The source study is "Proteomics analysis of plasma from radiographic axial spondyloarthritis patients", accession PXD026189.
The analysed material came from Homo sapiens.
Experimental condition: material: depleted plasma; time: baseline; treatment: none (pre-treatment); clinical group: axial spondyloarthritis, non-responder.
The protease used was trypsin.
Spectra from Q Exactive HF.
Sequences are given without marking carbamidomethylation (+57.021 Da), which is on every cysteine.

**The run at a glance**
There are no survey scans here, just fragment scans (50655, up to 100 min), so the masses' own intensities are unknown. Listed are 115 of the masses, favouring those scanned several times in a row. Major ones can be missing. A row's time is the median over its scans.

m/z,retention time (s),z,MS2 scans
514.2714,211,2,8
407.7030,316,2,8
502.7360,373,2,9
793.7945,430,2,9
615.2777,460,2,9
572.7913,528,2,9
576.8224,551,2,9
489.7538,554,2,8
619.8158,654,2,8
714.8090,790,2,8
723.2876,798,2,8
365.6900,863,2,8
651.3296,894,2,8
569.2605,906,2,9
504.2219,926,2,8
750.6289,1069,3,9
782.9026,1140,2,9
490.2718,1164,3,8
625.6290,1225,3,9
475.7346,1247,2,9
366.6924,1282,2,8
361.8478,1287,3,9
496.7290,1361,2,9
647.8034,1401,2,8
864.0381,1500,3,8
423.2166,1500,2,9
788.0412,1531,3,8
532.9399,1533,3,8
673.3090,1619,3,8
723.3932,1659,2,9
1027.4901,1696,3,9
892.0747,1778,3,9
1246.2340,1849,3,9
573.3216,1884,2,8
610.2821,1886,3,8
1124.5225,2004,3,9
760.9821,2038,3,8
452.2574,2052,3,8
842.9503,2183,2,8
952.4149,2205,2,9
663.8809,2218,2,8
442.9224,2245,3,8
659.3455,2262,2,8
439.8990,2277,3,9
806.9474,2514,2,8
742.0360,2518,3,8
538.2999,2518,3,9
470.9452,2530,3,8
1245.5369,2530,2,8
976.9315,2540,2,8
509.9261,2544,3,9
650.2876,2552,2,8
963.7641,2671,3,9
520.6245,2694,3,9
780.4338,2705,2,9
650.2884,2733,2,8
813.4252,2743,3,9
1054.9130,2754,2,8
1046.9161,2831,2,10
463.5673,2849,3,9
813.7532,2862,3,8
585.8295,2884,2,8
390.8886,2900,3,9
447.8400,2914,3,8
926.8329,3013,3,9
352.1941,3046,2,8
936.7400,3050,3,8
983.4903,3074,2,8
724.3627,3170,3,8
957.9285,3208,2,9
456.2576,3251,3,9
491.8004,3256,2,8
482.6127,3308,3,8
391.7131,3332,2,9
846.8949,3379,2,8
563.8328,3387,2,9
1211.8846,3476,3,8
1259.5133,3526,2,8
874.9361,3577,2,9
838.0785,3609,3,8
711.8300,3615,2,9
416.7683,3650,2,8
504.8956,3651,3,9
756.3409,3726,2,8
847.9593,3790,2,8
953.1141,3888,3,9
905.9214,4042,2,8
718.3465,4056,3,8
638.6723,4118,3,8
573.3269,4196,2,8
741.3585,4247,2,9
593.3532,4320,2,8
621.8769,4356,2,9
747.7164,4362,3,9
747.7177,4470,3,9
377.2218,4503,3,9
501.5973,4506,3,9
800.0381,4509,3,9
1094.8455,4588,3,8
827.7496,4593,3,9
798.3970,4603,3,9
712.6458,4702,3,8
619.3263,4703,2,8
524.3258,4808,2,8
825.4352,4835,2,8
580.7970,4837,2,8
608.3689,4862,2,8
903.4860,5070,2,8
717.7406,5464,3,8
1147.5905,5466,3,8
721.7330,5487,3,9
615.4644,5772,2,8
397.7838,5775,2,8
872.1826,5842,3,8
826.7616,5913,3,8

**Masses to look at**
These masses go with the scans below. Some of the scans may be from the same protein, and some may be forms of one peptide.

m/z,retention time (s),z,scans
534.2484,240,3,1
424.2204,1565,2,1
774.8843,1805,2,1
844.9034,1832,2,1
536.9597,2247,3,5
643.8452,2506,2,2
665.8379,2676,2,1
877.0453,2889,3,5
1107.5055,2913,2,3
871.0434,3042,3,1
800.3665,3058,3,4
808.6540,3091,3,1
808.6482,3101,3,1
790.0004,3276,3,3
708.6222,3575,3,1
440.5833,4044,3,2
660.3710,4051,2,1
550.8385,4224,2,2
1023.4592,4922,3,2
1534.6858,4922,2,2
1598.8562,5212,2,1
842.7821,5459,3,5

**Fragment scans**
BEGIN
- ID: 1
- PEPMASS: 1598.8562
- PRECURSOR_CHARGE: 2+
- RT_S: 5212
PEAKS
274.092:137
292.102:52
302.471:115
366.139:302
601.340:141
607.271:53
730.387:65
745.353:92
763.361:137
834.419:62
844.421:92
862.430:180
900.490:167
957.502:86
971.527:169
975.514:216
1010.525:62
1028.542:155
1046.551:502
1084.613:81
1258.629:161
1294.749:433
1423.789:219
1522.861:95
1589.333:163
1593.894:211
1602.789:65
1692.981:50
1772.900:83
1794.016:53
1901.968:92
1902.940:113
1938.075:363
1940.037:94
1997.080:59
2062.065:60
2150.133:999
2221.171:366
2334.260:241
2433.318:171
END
Peak identities: 601.340 = y6, 607.271 = b5, 730.387 = y7, 745.353 = b7-18, 763.361 = b7, 844.421 = b8-18, 862.430 = b8, 900.490 = y9, 957.502 = b9-18, 971.527 = y10, 975.514 = b9, 1028.542 = b10-18, 1046.551 = b10, 1084.613 = y11, 1258.629 = b12, 1294.749 = y13, 1423.789 = y14, 1522.861 = y15, 1589.333 = prec-18^2+, 1593.894 = y16, 1602.789 = b16, 1692.981 = y17, 1772.900 = b18, 1794.016 = y18, 1901.968 = b19, 1938.075 = y20, 2150.133 = y22, 2221.171 = y23, 2334.260 = y24, 2433.318 = y25
Candidates:
#1 EGKEYGVVLAPDGSTVAVEPLLAGLEAGLQGR at M+1 | very strong, 99%
Source protein: N-acetylmuramoyl-L-alanine amidase (PGLYRP2, Q96PD5)

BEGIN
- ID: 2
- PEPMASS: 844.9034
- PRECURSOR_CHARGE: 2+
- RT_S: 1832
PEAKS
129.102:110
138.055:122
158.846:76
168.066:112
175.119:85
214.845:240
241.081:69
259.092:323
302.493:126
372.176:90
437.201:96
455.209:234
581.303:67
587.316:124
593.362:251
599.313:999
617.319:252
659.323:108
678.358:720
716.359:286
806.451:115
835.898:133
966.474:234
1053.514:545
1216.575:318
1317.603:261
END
Peak identities: 175.119 = y1, 241.081 = b2-18, 259.092 = b2, 372.176 = b3, 455.209 = b4-18, 581.303 = y5, 678.358 = y6, 806.451 = y7, 835.898 = prec-18^2+, 966.474 = y8, 1053.514 = y9, 1216.575 = y10
Candidates:
#1 EEITYSCKPGYVSR | very strong, 99%
Source protein: Beta-2-glycoprotein 1 (APOH, P02749)

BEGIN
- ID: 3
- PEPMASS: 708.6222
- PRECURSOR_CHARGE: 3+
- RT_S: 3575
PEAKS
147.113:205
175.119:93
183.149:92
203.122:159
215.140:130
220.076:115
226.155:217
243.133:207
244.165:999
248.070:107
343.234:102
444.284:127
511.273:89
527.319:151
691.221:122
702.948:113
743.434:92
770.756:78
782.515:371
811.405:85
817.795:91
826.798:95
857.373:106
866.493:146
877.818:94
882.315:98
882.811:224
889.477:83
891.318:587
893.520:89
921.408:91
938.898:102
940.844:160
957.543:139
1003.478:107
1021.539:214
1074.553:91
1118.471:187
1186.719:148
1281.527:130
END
Peak identities: 147.113 = y1, 220.076 = a2, 226.155 = y2-18, 244.165 = y2, 248.070 = b2, 343.234 = y3, 702.948 = prec-17^3+, 743.434 = y7, 857.373 = y15^2+, 938.898 = y16^2+
Candidates:
#1 CSYTEDAQCIDGTIEVPK, carrying a calcium ion in place of two protons (+37.947 Da) at an undetermined site | weak, 40%
Source protein: Beta-2-glycoprotein 1 (APOH, P02749), if the peptide is right

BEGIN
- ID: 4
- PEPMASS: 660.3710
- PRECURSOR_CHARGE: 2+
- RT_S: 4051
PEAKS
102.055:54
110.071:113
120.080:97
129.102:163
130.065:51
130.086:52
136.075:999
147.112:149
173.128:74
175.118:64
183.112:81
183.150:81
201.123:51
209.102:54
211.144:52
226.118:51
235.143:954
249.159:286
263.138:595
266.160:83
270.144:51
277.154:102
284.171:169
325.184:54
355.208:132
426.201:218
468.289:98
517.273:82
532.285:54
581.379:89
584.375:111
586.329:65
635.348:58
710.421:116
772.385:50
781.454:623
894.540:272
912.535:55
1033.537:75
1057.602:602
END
Peak identities: 102.055 = Imm-E, 110.071 = Imm-H, 129.102 = y1-18, 130.086 = y1-17, 136.075 = Imm-Y, 147.112 = y1, 209.102 = int. AH, 235.143 = a2, 249.159 = int. YI-28, 263.138 = b2, 266.160 = y2-18, 277.154 = int. YI, 284.171 = y2, 355.208 = y3, 426.201 = b3, 468.289 = y4, 581.379 = y5, 710.421 = y6, 781.454 = y7, 894.540 = y8, 1057.602 = y9
Candidates:
#1 YVYIAELLAHK | very strong, 99%
Source protein: Serum paraoxonase/arylesterase 1 (PON1, P27169)

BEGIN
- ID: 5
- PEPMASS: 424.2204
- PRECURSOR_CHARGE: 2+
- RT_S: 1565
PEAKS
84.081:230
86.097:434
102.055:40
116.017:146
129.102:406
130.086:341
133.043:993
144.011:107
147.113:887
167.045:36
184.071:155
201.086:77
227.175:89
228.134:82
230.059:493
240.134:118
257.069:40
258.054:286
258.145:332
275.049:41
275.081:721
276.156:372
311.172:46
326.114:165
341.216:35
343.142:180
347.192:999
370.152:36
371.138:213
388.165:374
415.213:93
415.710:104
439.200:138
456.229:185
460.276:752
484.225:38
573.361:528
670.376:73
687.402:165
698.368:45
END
Peak identities: 84.081 = Imm-K-17, 86.097 = Imm-L/I, 102.055 = Imm-E, 129.102 = y1-18, 130.086 = y1-17, 133.043 = a1, 147.113 = y1, 201.086 = int. AE, 227.175 = int. LL, 228.134 = int. NL, 257.069 = b2-18, 258.054 = b2-17, 258.145 = y2-18, 275.081 = b2, 276.156 = y2, 341.216 = int. NLL, 347.192 = y3, 370.152 = b3-18, 371.138 = b3-17, 388.165 = b3, 415.213 = prec-18^2+, 415.710 = prec-17^2+, 460.276 = y4, 484.225 = b4-17, 573.361 = y5, 670.376 = y6-17, 687.402 = y6
Candidates:
#1 CNLLAEK | very strong, 99%
Source protein: Alpha-2-HS-glycoprotein (AHSG, P02765)

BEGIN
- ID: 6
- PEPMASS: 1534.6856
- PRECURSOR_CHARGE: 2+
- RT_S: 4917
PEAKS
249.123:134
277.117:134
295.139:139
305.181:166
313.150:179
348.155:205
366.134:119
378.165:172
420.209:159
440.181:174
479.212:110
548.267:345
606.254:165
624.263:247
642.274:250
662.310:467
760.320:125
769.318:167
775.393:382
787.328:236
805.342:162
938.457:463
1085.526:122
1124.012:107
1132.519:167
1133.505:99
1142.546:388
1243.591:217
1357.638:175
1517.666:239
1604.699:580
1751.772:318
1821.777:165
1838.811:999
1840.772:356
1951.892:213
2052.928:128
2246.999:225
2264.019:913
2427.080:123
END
Peak identities: 249.123 = int. TF, 277.117 = int. FE, 295.139 = int. PNT-18, 305.181 = y3, 313.150 = int. PNT, 348.155 = b3-18, 378.165 = int. TFE, 420.209 = y4, 440.181 = int. FEY, 479.212 = int. TTFE, 548.267 = y6, 624.263 = b5-18, 642.274 = b5, 662.310 = y7, 775.393 = y8, 787.328 = b6-18, 805.342 = b6, 938.457 = y9, 1085.526 = y10, 1124.012 = y21-17^2+, 1132.519 = y21^2+, 1142.546 = y11, 1243.591 = y12, 1357.638 = y13, 1517.666 = y14, 1604.699 = y15, 1751.772 = y16, 1821.777 = y17-17, 1838.811 = y17, 1951.892 = y18, 2052.928 = y19, 2246.999 = y21-17, 2264.019 = y21, 2427.080 = y22
Candidates:
#1 YTTFEYPNTISFSCNTGFYLNGADSAK | very strong, 99%
Source protein: Beta-2-glycoprotein 1 (APOH, P02749)

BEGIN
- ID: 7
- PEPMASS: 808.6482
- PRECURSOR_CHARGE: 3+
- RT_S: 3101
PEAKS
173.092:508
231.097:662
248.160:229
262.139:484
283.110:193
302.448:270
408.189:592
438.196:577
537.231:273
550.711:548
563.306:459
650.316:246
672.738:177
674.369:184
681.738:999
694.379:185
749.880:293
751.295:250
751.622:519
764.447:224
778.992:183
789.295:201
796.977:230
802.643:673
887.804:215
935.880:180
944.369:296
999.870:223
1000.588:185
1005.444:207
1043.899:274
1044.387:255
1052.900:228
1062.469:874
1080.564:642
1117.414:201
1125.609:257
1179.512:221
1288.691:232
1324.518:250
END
Peak identities: 173.092 = b2, 248.160 = y2, 408.189 = y3, 537.231 = y4, 650.316 = y5, 672.738 = b12-18^2+, 681.738 = b12^2+, 789.295 = b7, 802.643 = prec-18^3+, 887.804 = b16^2+, 944.369 = b17^2+, 999.870 = b18-18^2+, 1005.444 = y8, 1043.899 = y18-18^2+, 1044.387 = y18-17^2+, 1052.900 = y18^2+, 1062.469 = y9, 1117.414 = y19-18^2+
Candidates:
#1 ATFGCHDGYSLDGPEEIECTK, carrying a calcium ion in place of two protons (+37.947 Da) at an undetermined site | weak, 40%
Source protein: Beta-2-glycoprotein 1 (APOH, P02749), if the peptide is right

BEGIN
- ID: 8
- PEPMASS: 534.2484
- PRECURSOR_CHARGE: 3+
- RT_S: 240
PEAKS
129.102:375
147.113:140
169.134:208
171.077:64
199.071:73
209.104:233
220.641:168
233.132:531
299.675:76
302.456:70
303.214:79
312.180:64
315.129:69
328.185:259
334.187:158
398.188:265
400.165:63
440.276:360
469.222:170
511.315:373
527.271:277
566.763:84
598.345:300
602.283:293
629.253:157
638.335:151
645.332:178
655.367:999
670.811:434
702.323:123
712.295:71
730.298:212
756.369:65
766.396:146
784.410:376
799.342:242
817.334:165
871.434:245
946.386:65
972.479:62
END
Peak identities: 129.102 = y1-18, 147.113 = y1, 209.104 = int. HA, 220.641 = y3^2+, 233.132 = a2, 299.675 = y5^2+, 303.214 = y2, 315.129 = b5^2+, 328.185 = y6^2+, 334.187 = b3-64, 398.188 = b3, 400.165 = b7-18^2+, 440.276 = y3, 469.222 = b4, 511.315 = y4, 566.763 = y10^2+, 598.345 = y5, 602.283 = y11^2+, 629.253 = b5, 638.335 = y6-17, 655.367 = y6, 670.811 = y12^2+, 712.295 = b6-18, 730.298 = b6, 766.396 = y7-18, 784.410 = y7, 817.334 = b7, 871.434 = y8, 946.386 = b8, 972.479 = y9
Candidates:
#1 M(ox)LHACTSEGSAHRK | very strong, 99%
Source protein: Hepatocyte growth factor activator serine protease (HGFAC, Q04756)

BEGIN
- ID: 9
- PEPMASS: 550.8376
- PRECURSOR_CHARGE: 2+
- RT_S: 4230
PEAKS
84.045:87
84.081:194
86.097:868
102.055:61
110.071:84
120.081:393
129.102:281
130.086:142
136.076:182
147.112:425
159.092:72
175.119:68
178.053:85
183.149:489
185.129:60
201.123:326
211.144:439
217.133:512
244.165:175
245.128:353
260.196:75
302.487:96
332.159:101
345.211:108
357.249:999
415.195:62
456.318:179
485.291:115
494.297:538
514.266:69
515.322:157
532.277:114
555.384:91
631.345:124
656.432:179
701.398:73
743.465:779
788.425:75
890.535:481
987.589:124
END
Peak identities: 84.081 = Imm-K-17, 86.097 = Imm-L/I, 120.081 = Imm-F, 129.102 = y1-18, 130.086 = y1-17, 147.112 = y1, 183.149 = a2, 201.123 = int. TV, 211.144 = b2, 217.133 = int. PF-28, 245.128 = int. PF, 260.196 = y2, 332.159 = int. PFS, 357.249 = y3, 456.318 = y4, 485.291 = y9-18^2+, 494.297 = y9^2+, 532.277 = int. PFSTV, 555.384 = y5, 631.345 = int. PFSTVV, 656.432 = y6, 743.465 = y7, 890.535 = y8, 987.589 = y9
Candidates:
#1 LPFSTVVPLK | very strong, 99%
Source protein: Beta-2-glycoprotein 1 (APOH, P02749)

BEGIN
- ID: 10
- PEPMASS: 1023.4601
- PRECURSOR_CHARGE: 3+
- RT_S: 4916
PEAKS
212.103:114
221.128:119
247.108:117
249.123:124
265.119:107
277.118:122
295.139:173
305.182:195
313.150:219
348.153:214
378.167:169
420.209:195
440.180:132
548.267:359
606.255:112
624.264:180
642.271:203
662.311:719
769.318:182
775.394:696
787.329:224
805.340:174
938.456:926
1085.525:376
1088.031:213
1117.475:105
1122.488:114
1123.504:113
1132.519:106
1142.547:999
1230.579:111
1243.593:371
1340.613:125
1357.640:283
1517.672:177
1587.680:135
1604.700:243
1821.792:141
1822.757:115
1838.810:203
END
Same neutral mass as scan 6, at another charge and at about the same time. The peaks in common include scan 6's y10, y11, y12, y13, y14, y15, y17 and y21^2+.
Peak identities: 212.103 = int. PN, 221.128 = int. TF-28, 247.108 = b2-18, 249.123 = int. TF, 265.119 = b2, 277.118 = int. FE, 295.139 = int. PNT-18, 305.182 = y3, 313.150 = int. PNT, 348.153 = b3-18, 378.167 = int. TFE, 420.209 = y4, 440.180 = int. FEY, 548.267 = y6, 624.264 = b5-18, 642.271 = b5, 662.311 = y7, 775.394 = y8, 787.329 = b6-18, 805.340 = b6, 938.456 = y9, 1085.525 = y10, 1117.475 = b9, 1123.504 = y21-18^2+, 1132.519 = y21^2+, 1142.547 = y11, 1243.593 = y12, 1340.613 = y13-17, 1357.640 = y13, 1517.672 = y14, 1587.680 = y15-17, 1604.700 = y15, 1838.810 = y17
Candidates:
#1 YTTFEYPNTISFSCNTGFYLNGADSAK | very strong, 99%
Source protein: Beta-2-glycoprotein 1 (APOH, P02749)

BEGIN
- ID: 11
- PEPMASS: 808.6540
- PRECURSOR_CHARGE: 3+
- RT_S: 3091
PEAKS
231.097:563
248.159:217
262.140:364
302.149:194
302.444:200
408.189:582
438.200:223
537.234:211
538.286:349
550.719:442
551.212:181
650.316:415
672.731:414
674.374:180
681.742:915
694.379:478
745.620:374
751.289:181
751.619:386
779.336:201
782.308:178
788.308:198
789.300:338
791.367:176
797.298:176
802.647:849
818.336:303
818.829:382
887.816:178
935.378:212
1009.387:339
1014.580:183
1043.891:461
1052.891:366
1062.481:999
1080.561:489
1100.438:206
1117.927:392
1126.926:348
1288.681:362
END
Peak identities: 248.159 = y2, 302.149 = b3-18, 408.189 = y3, 537.234 = y4, 550.719 = y9^2+, 650.316 = y5, 751.289 = y19^3+, 751.619 = y19^3+ isotope, 789.300 = b7, 802.647 = prec-18^3+, 818.336 = y14^2+, 887.816 = b16^2+, 935.378 = y16-18^2+, 1009.387 = b9, 1043.891 = y18-18^2+, 1052.891 = y18^2+, 1100.438 = y9, 1117.927 = y19-17^2+
Candidates:
#1 ATFGCHDGYSLDGPEEIECTK with a calcium ion in place of two protons (+37.947 Da) (unlocalised) | weak, 40%
Source protein: Beta-2-glycoprotein 1 (APOH, P02749), if the peptide is right

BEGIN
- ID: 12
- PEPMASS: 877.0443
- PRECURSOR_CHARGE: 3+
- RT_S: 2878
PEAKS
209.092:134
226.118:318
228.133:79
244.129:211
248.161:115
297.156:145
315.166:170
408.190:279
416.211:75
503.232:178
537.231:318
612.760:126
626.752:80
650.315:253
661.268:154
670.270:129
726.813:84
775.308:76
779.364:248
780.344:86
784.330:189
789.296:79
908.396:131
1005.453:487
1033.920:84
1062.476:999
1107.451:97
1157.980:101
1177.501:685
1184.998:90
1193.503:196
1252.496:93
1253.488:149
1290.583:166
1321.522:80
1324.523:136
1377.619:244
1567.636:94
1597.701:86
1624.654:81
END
Peak identities: 226.118 = b2-18, 244.129 = b2, 248.161 = y2, 297.156 = b3-18, 315.166 = b3, 408.190 = y3, 416.211 = b4, 503.232 = y8^2+, 537.231 = y4, 626.752 = b11^2+, 650.315 = y5, 661.268 = b12-18^2+, 670.270 = b12^2+, 726.813 = b13^2+, 775.308 = b14-18^2+, 779.364 = y6, 780.344 = b7, 784.330 = b14^2+, 908.396 = y7, 1005.453 = y8, 1033.920 = y18^2+, 1062.476 = y9, 1107.451 = y19^2+, 1157.980 = y20^2+, 1177.501 = y10, 1184.998 = y21-17^2+, 1193.503 = y21^2+, 1252.496 = b11, 1290.583 = y11, 1321.522 = b12-18, 1377.619 = y12, 1567.636 = b14, 1597.701 = y14, 1624.654 = b15
Candidates:
#1 DKATFGCHDGYSLDGPEEIECTK | very strong, 99%
Source protein: Beta-2-glycoprotein 1 (APOH, P02749)

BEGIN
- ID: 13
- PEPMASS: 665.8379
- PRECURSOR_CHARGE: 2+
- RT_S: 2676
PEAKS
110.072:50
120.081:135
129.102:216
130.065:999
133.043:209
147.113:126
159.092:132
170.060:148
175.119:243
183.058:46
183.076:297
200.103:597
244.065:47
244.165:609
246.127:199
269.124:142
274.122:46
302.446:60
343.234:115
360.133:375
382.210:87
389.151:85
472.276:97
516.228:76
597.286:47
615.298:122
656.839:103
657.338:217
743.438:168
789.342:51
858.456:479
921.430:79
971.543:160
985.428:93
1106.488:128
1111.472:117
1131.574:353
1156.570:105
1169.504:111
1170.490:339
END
Peak identities: 129.102 = y1-18, 133.043 = Imm-C(cam), 147.113 = y1, 183.076 = b2-17, 200.103 = b2, 244.165 = y2, 246.127 = int. CI-28, 274.122 = int. CI, 343.234 = y3, 360.133 = b3, 389.151 = int. CID, 472.276 = y4, 858.456 = y8, 971.543 = y9, 1131.574 = y10
Candidates:
#1 AQCIDGTIEVPK | very strong, 99%
Source protein: Beta-2-glycoprotein 1 (APOH, P02749)

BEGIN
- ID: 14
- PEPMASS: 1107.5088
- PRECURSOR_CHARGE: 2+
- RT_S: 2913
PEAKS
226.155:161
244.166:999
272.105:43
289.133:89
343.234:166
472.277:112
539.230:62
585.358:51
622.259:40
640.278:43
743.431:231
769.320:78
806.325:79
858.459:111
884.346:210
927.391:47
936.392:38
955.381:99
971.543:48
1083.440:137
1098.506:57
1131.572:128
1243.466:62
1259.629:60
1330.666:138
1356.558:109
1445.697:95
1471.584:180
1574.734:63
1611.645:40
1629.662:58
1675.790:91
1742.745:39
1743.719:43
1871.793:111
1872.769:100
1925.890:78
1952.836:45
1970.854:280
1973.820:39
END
Against scan 13, the neutral mass is about 883.34 Da heavier. Recurring here: that scan's y2, y3, y4, y8, y9 and y10. Shifted by that mass: scan 13's b2 to 1083.440 (b9 here), b3 to 1243.466 (b10 here).
Peak identities: 226.155 = y2-18, 244.166 = y2, 272.105 = b2-17, 289.133 = b2, 343.234 = y3, 472.277 = y4, 539.230 = b4, 585.358 = y5, 622.259 = b5-18, 640.278 = b5, 743.431 = y7, 769.320 = b6, 806.325 = b14-18^2+, 858.459 = y8, 884.346 = b7, 927.391 = b16-18^2+, 936.392 = b16^2+, 955.381 = b8, 971.543 = y9, 1083.440 = b9, 1098.506 = prec-18^2+, 1131.572 = y10, 1243.466 = b10, 1259.629 = y11, 1330.666 = y12, 1356.558 = b11, 1445.697 = y13, 1471.584 = b12, 1574.734 = y14, 1611.645 = b14-18, 1629.662 = b14, 1675.790 = y15, 1742.745 = b15, 1871.793 = b16, 1925.890 = y17, 1952.836 = b17-18, 1970.854 = b17
Candidates:
#1 KCSYTEDAQCIDGTIEVPK | very strong, 99%
Source protein: Beta-2-glycoprotein 1 (APOH, P02749)

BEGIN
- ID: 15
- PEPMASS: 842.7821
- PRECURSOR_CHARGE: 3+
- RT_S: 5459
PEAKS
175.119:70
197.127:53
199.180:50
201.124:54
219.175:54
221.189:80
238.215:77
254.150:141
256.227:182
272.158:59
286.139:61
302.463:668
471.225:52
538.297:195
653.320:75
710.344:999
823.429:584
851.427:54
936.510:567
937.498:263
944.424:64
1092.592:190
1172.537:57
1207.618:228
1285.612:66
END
Peak identities: 175.119 = y1, 201.124 = int. SL, 254.150 = b3-18, 272.158 = b3, 286.139 = int. LDG, 538.297 = y4, 653.320 = y5, 710.344 = y6, 823.429 = y7, 851.427 = b8, 936.510 = y8, 1092.592 = y10, 1207.618 = y11
Candidates:
#1 ASLLTM(ox)AFLNGALDGVILGDYLSR | strong, 90%
Source protein: N-acetylmuramoyl-L-alanine amidase (PGLYRP2, Q96PD5)

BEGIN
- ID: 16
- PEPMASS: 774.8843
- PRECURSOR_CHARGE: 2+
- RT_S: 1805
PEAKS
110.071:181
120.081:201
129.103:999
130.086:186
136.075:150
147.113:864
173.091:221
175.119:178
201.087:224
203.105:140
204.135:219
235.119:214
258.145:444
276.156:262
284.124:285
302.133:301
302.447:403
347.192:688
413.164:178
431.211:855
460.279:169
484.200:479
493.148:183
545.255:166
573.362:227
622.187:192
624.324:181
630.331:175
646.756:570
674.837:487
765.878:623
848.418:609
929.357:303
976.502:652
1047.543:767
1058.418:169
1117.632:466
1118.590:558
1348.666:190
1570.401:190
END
Compared with scan 5, this peptide measures about 701.33 Da heavier. Shared peaks include that scan's y1, y2, y3, y4 and y5.
Peak identities: 129.103 = y1-18, 130.086 = y1-17, 147.113 = y1, 173.091 = a2, 201.087 = b2, 258.145 = y2-18, 276.156 = y2, 284.124 = b3-18, 302.133 = b3, 347.192 = y3, 413.164 = b4-18, 460.279 = y4, 484.200 = b5-18, 545.255 = b10^2+, 573.362 = y5, 624.324 = y11^2+, 674.837 = y12^2+, 765.878 = prec-18^2+, 848.418 = y7, 976.502 = y8, 1047.543 = y9, 1118.590 = y10, 1348.666 = y12
Candidates:
#1 EATEAAKCN(deam)LLAEK | very strong, 99%
Source protein: Alpha-2-HS-glycoprotein (AHSG, P02765)

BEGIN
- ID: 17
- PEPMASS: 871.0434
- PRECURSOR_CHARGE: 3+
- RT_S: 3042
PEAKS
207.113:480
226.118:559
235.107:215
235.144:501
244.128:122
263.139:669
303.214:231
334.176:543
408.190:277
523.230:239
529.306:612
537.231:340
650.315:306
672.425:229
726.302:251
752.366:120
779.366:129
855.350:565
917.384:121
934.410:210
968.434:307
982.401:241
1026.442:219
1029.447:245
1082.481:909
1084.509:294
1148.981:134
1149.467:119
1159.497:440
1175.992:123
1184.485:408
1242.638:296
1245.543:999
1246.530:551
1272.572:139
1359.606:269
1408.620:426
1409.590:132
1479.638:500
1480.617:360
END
Peak identities: 226.118 = b2-18, 244.128 = b2, 408.190 = y3, 523.230 = y9-17^2+, 537.231 = y4, 650.315 = y5, 779.366 = y6, 917.384 = b8, 1148.981 = y20^2+, 1159.497 = y10, 1175.992 = y21-17^2+, 1184.485 = y21^2+, 1272.572 = y11, 1359.606 = y12
Candidates:
#1 DKATFGCHDGYSLD(-h2o)GPEEIECTK | very weak, 20%
#2 DKATFGCHDGYSLDGPE(-h2o)EIECTK | very weak, 15%
The site of the modification is ambiguous.
Source protein: Beta-2-glycoprotein 1 (APOH, P02749), if the peptide is right

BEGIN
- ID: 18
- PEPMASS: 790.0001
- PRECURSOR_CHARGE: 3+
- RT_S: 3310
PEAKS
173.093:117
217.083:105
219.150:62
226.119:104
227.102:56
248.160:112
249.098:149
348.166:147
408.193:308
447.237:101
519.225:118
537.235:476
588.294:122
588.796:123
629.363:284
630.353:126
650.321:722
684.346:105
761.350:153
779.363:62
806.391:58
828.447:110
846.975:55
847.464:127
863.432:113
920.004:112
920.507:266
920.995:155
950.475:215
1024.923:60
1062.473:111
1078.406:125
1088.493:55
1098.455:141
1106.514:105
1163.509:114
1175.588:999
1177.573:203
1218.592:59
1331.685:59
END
Peak identities: 173.093 = b2, 248.160 = y2, 408.193 = y3, 519.225 = y4-18, 537.235 = y4, 650.321 = y5, 761.350 = y6-18, 779.363 = y6, 1024.923 = y18^2+, 1062.473 = y9, 1078.406 = b10, 1098.455 = y19^2+
Candidates:
#1 ATFGCHD(-h2o)GYSLDGPEEIECTK | very weak, 15%
#2 ATFGCHDGYS(-h2o)LDGPEEIECTK | very weak, 15%
#3 ATFGCHDGYSLD(-h2o)GPEEIECTK | very weak, 5%
The site of the modification is ambiguous.
Source protein: Beta-2-glycoprotein 1 (APOH, P02749), if the peptide is right

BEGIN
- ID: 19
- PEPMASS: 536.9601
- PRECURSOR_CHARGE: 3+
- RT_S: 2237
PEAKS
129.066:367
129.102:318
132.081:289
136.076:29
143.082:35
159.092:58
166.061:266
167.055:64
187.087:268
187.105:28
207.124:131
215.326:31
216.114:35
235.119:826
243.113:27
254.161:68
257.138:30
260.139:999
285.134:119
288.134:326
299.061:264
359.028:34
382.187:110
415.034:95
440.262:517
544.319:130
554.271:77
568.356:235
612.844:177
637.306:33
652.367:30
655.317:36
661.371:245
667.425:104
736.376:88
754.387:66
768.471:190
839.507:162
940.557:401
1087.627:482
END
Peak identities: 159.092 = Imm-W, 187.105 = y2, 207.124 = int. PH-28, 235.119 = int. PH, 254.161 = int. PR, 257.138 = int. HF-28, 260.139 = a2, 285.134 = int. HF, 288.134 = b2, 382.187 = int. PHF, 440.262 = y4, 544.319 = y10^2+, 554.271 = int. PHFTA, 568.356 = y5, 612.844 = y11^2+, 652.367 = y12-18^2+, 655.317 = int. PHFTAT, 661.371 = y12^2+, 667.425 = y6, 768.471 = y7, 839.507 = y8, 940.557 = y9, 1087.627 = y10
Candidates:
#1 TWPHFTATVKPRPA | very strong, 99%
Source protein: N-acetylmuramoyl-L-alanine amidase (PGLYRP2, Q96PD5)

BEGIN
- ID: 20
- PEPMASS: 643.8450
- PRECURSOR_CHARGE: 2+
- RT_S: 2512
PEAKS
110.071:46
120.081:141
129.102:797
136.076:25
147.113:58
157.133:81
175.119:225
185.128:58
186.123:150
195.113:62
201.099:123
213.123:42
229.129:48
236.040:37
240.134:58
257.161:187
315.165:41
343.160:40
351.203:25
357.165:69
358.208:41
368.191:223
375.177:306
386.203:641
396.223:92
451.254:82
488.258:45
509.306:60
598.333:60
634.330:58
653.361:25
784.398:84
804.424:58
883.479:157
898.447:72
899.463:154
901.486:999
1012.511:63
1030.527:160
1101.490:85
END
Peak identities: 129.102 = y1-18, 147.113 = y1, 240.134 = b2-17, 257.161 = b2, 358.208 = a3, 368.191 = b3-18, 386.203 = b3, 451.254 = y7^2+, 804.424 = y6, 901.486 = y7, 1012.511 = y8-18, 1030.527 = y8
Candidates:
#1 QKEPQQKICK | strong, 90%
Source protein: Tudor domain-containing protein 5 (TDRD5, Q8NAT2)

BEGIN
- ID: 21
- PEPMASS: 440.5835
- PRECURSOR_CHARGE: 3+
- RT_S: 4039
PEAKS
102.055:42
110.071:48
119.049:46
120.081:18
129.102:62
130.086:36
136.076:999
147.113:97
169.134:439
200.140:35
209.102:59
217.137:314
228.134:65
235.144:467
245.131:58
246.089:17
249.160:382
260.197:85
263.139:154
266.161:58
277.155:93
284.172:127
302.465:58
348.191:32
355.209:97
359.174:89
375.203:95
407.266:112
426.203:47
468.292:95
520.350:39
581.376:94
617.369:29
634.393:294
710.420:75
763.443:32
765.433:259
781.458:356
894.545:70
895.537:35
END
Same neutral mass as scan 4, at another charge and at about the same time. Recurring here: scan 4's y1, y2, y3, y4, y5, y6, y7 and y8.
Peak identities: 102.055 = Imm-E, 110.071 = Imm-H, 129.102 = y1-18, 130.086 = y1-17, 136.076 = Imm-Y, 147.113 = y1, 209.102 = int. AH, 235.144 = a2, 245.131 = b2-18, 249.160 = int. YI-28, 263.139 = b2, 266.161 = y2-18, 277.155 = int. YI, 284.172 = y2, 348.191 = int. YIA, 355.209 = y3, 426.203 = b3, 468.292 = y4, 581.376 = y5, 710.420 = y6, 763.443 = y7-18, 781.458 = y7, 894.545 = y8
Candidates:
#1 YVYIAELLAHK | very strong, 99%
Source protein: Serum paraoxonase/arylesterase 1 (PON1, P27169)

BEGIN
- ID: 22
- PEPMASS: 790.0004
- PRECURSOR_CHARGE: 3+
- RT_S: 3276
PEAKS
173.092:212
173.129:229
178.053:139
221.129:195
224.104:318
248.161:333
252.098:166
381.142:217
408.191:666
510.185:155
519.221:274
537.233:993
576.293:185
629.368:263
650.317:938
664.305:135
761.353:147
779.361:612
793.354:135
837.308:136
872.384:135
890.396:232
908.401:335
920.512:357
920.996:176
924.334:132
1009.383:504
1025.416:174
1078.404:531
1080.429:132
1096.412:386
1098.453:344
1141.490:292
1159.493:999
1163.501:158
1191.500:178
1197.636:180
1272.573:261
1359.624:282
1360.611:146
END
Relative to scan 12, the neutral mass is about 261.13 Da lighter. The peaks in common include that scan's y2, y3, y4, y5, y6 and y7.
Peak identities: 173.092 = b2, 248.161 = y2, 252.098 = int. D(-h2o)GP, 381.142 = int. D(-h2o)GPE, 408.191 = y3, 519.221 = y4-18, 537.233 = y4, 650.317 = y5, 761.353 = y6-18, 779.361 = y6, 890.396 = y7-18, 908.401 = y7, 1009.383 = b9, 1078.404 = b10-18, 1096.412 = b10, 1098.453 = y19^2+, 1141.490 = y10-18, 1159.493 = y10, 1272.573 = y11
Candidates:
#1 ATFGCHDGYSLD(-h2o)GPEEIECTK | weak, 50%
#2 ATFGCHDGYSLDGPE(-h2o)EIECTK | very weak, 25%
#3 ATFGCHDGYSLDGPEE(-h2o)IECTK | very weak, 10%
The site of the modification is ambiguous.
Source protein: Beta-2-glycoprotein 1 (APOH, P02749)

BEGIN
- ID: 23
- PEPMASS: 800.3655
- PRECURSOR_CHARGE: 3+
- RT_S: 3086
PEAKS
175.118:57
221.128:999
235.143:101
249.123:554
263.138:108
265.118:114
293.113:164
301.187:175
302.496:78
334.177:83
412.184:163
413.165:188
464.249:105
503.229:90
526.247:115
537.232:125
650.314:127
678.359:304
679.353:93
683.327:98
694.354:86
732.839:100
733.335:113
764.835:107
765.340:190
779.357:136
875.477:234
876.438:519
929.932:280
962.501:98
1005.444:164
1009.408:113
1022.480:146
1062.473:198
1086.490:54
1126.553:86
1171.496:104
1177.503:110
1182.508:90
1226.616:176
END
Peak identities: 175.118 = y1, 221.128 = a2, 249.123 = b2, 412.184 = b3, 650.314 = y11-18^2+, 678.359 = y6, 929.932 = y16^2+
Candidates:
#1 TFYEP(ox)GEEITYSCKPGYVSR | very weak, 25%
#2 TFYEPGEEITYSCKP(ox)GYVSR | very weak, 10%
The site of the modification is ambiguous.
Source protein: Beta-2-glycoprotein 1 (APOH, P02749), if the peptide is right

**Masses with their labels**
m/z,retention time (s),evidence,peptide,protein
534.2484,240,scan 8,M(ox)LHACTSEGSAHRK,HGFAC
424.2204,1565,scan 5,CNLLAEK,AHSG
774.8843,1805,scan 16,EATEAAKCN(deam)LLAEK,AHSG
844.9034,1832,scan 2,EEITYSCKPGYVSR,APOH
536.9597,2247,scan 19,TWPHFTATVKPRPA,PGLYRP2
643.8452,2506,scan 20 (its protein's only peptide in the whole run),QKEPQQKICK,TDRD5 (rests on one peptide)
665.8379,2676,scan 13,AQCIDGTIEVPK,APOH
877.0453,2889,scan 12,DKATFGCHDGYSLDGPEEIECTK,APOH
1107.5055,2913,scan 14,KCSYTEDAQCIDGTIEVPK,APOH
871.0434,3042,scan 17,DKATFGCHDGYSLD(-h2o)GPEEIECTK (only a guess),"APOH, if the peptide is right"
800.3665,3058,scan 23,TFYEP(ox)GEEITYSCKPGYVSR (only a guess),"APOH, if the peptide is right"
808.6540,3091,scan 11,"ATFGCHDGYSLDGPEEIECTK plus a calcium ion in place of two protons (+37.947 Da), site not determined (only a guess)","APOH, if the peptide is right"
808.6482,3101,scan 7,ATFGCHDGYSLDGPEEIECTK + a calcium ion in place of two protons (+37.947 Da) (site open) (only a guess),"APOH, if the peptide is right"
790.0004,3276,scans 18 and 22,ATFGCHDGYSLD(-h2o)GPEEIECTK (site uncertain),APOH
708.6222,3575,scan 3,"CSYTEDAQCIDGTIEVPK and a calcium ion in place of two protons (+37.947 Da), position not fixed by the fragments (only a guess)","APOH, if the peptide is right"
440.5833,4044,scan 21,YVYIAELLAHK,PON1
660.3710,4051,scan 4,YVYIAELLAHK,PON1
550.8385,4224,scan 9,LPFSTVVPLK,APOH
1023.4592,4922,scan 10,YTTFEYPNTISFSCNTGFYLNGADSAK,APOH
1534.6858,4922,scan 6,YTTFEYPNTISFSCNTGFYLNGADSAK,APOH
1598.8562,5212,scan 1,EGKEYGVVLAPDGSTVAVEPLLAGLEAGLQGR at M+1,PGLYRP2
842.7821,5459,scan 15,ASLLTM(ox)AFLNGALDGVILGDYLSR,PGLYRP2

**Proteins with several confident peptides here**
- Scans 1, 15 and 19: 3 peptides of N-acetylmuramoyl-L-alanine amidase (PGLYRP2, Q96PD5). These scans cover residues 104-135, 265-288 and 541-554 of its 576 residues.
- Scans 2, 6, 9, 10, 12, 13, 14 and 22: 7 peptides of Beta-2-glycoprotein 1 (APOH, P02749). These scans cover residues 29-38, 45-58, 97-123, 228-250 and 306-324 of its 345 residues. Scans 3, 7, 11, 17, 18 and 23 may belong here too.
- Scans 5 and 16: 2 peptides of Alpha-2-HS-glycoprotein (AHSG, P02765). These scans cover residues 212-225 of its 367 residues.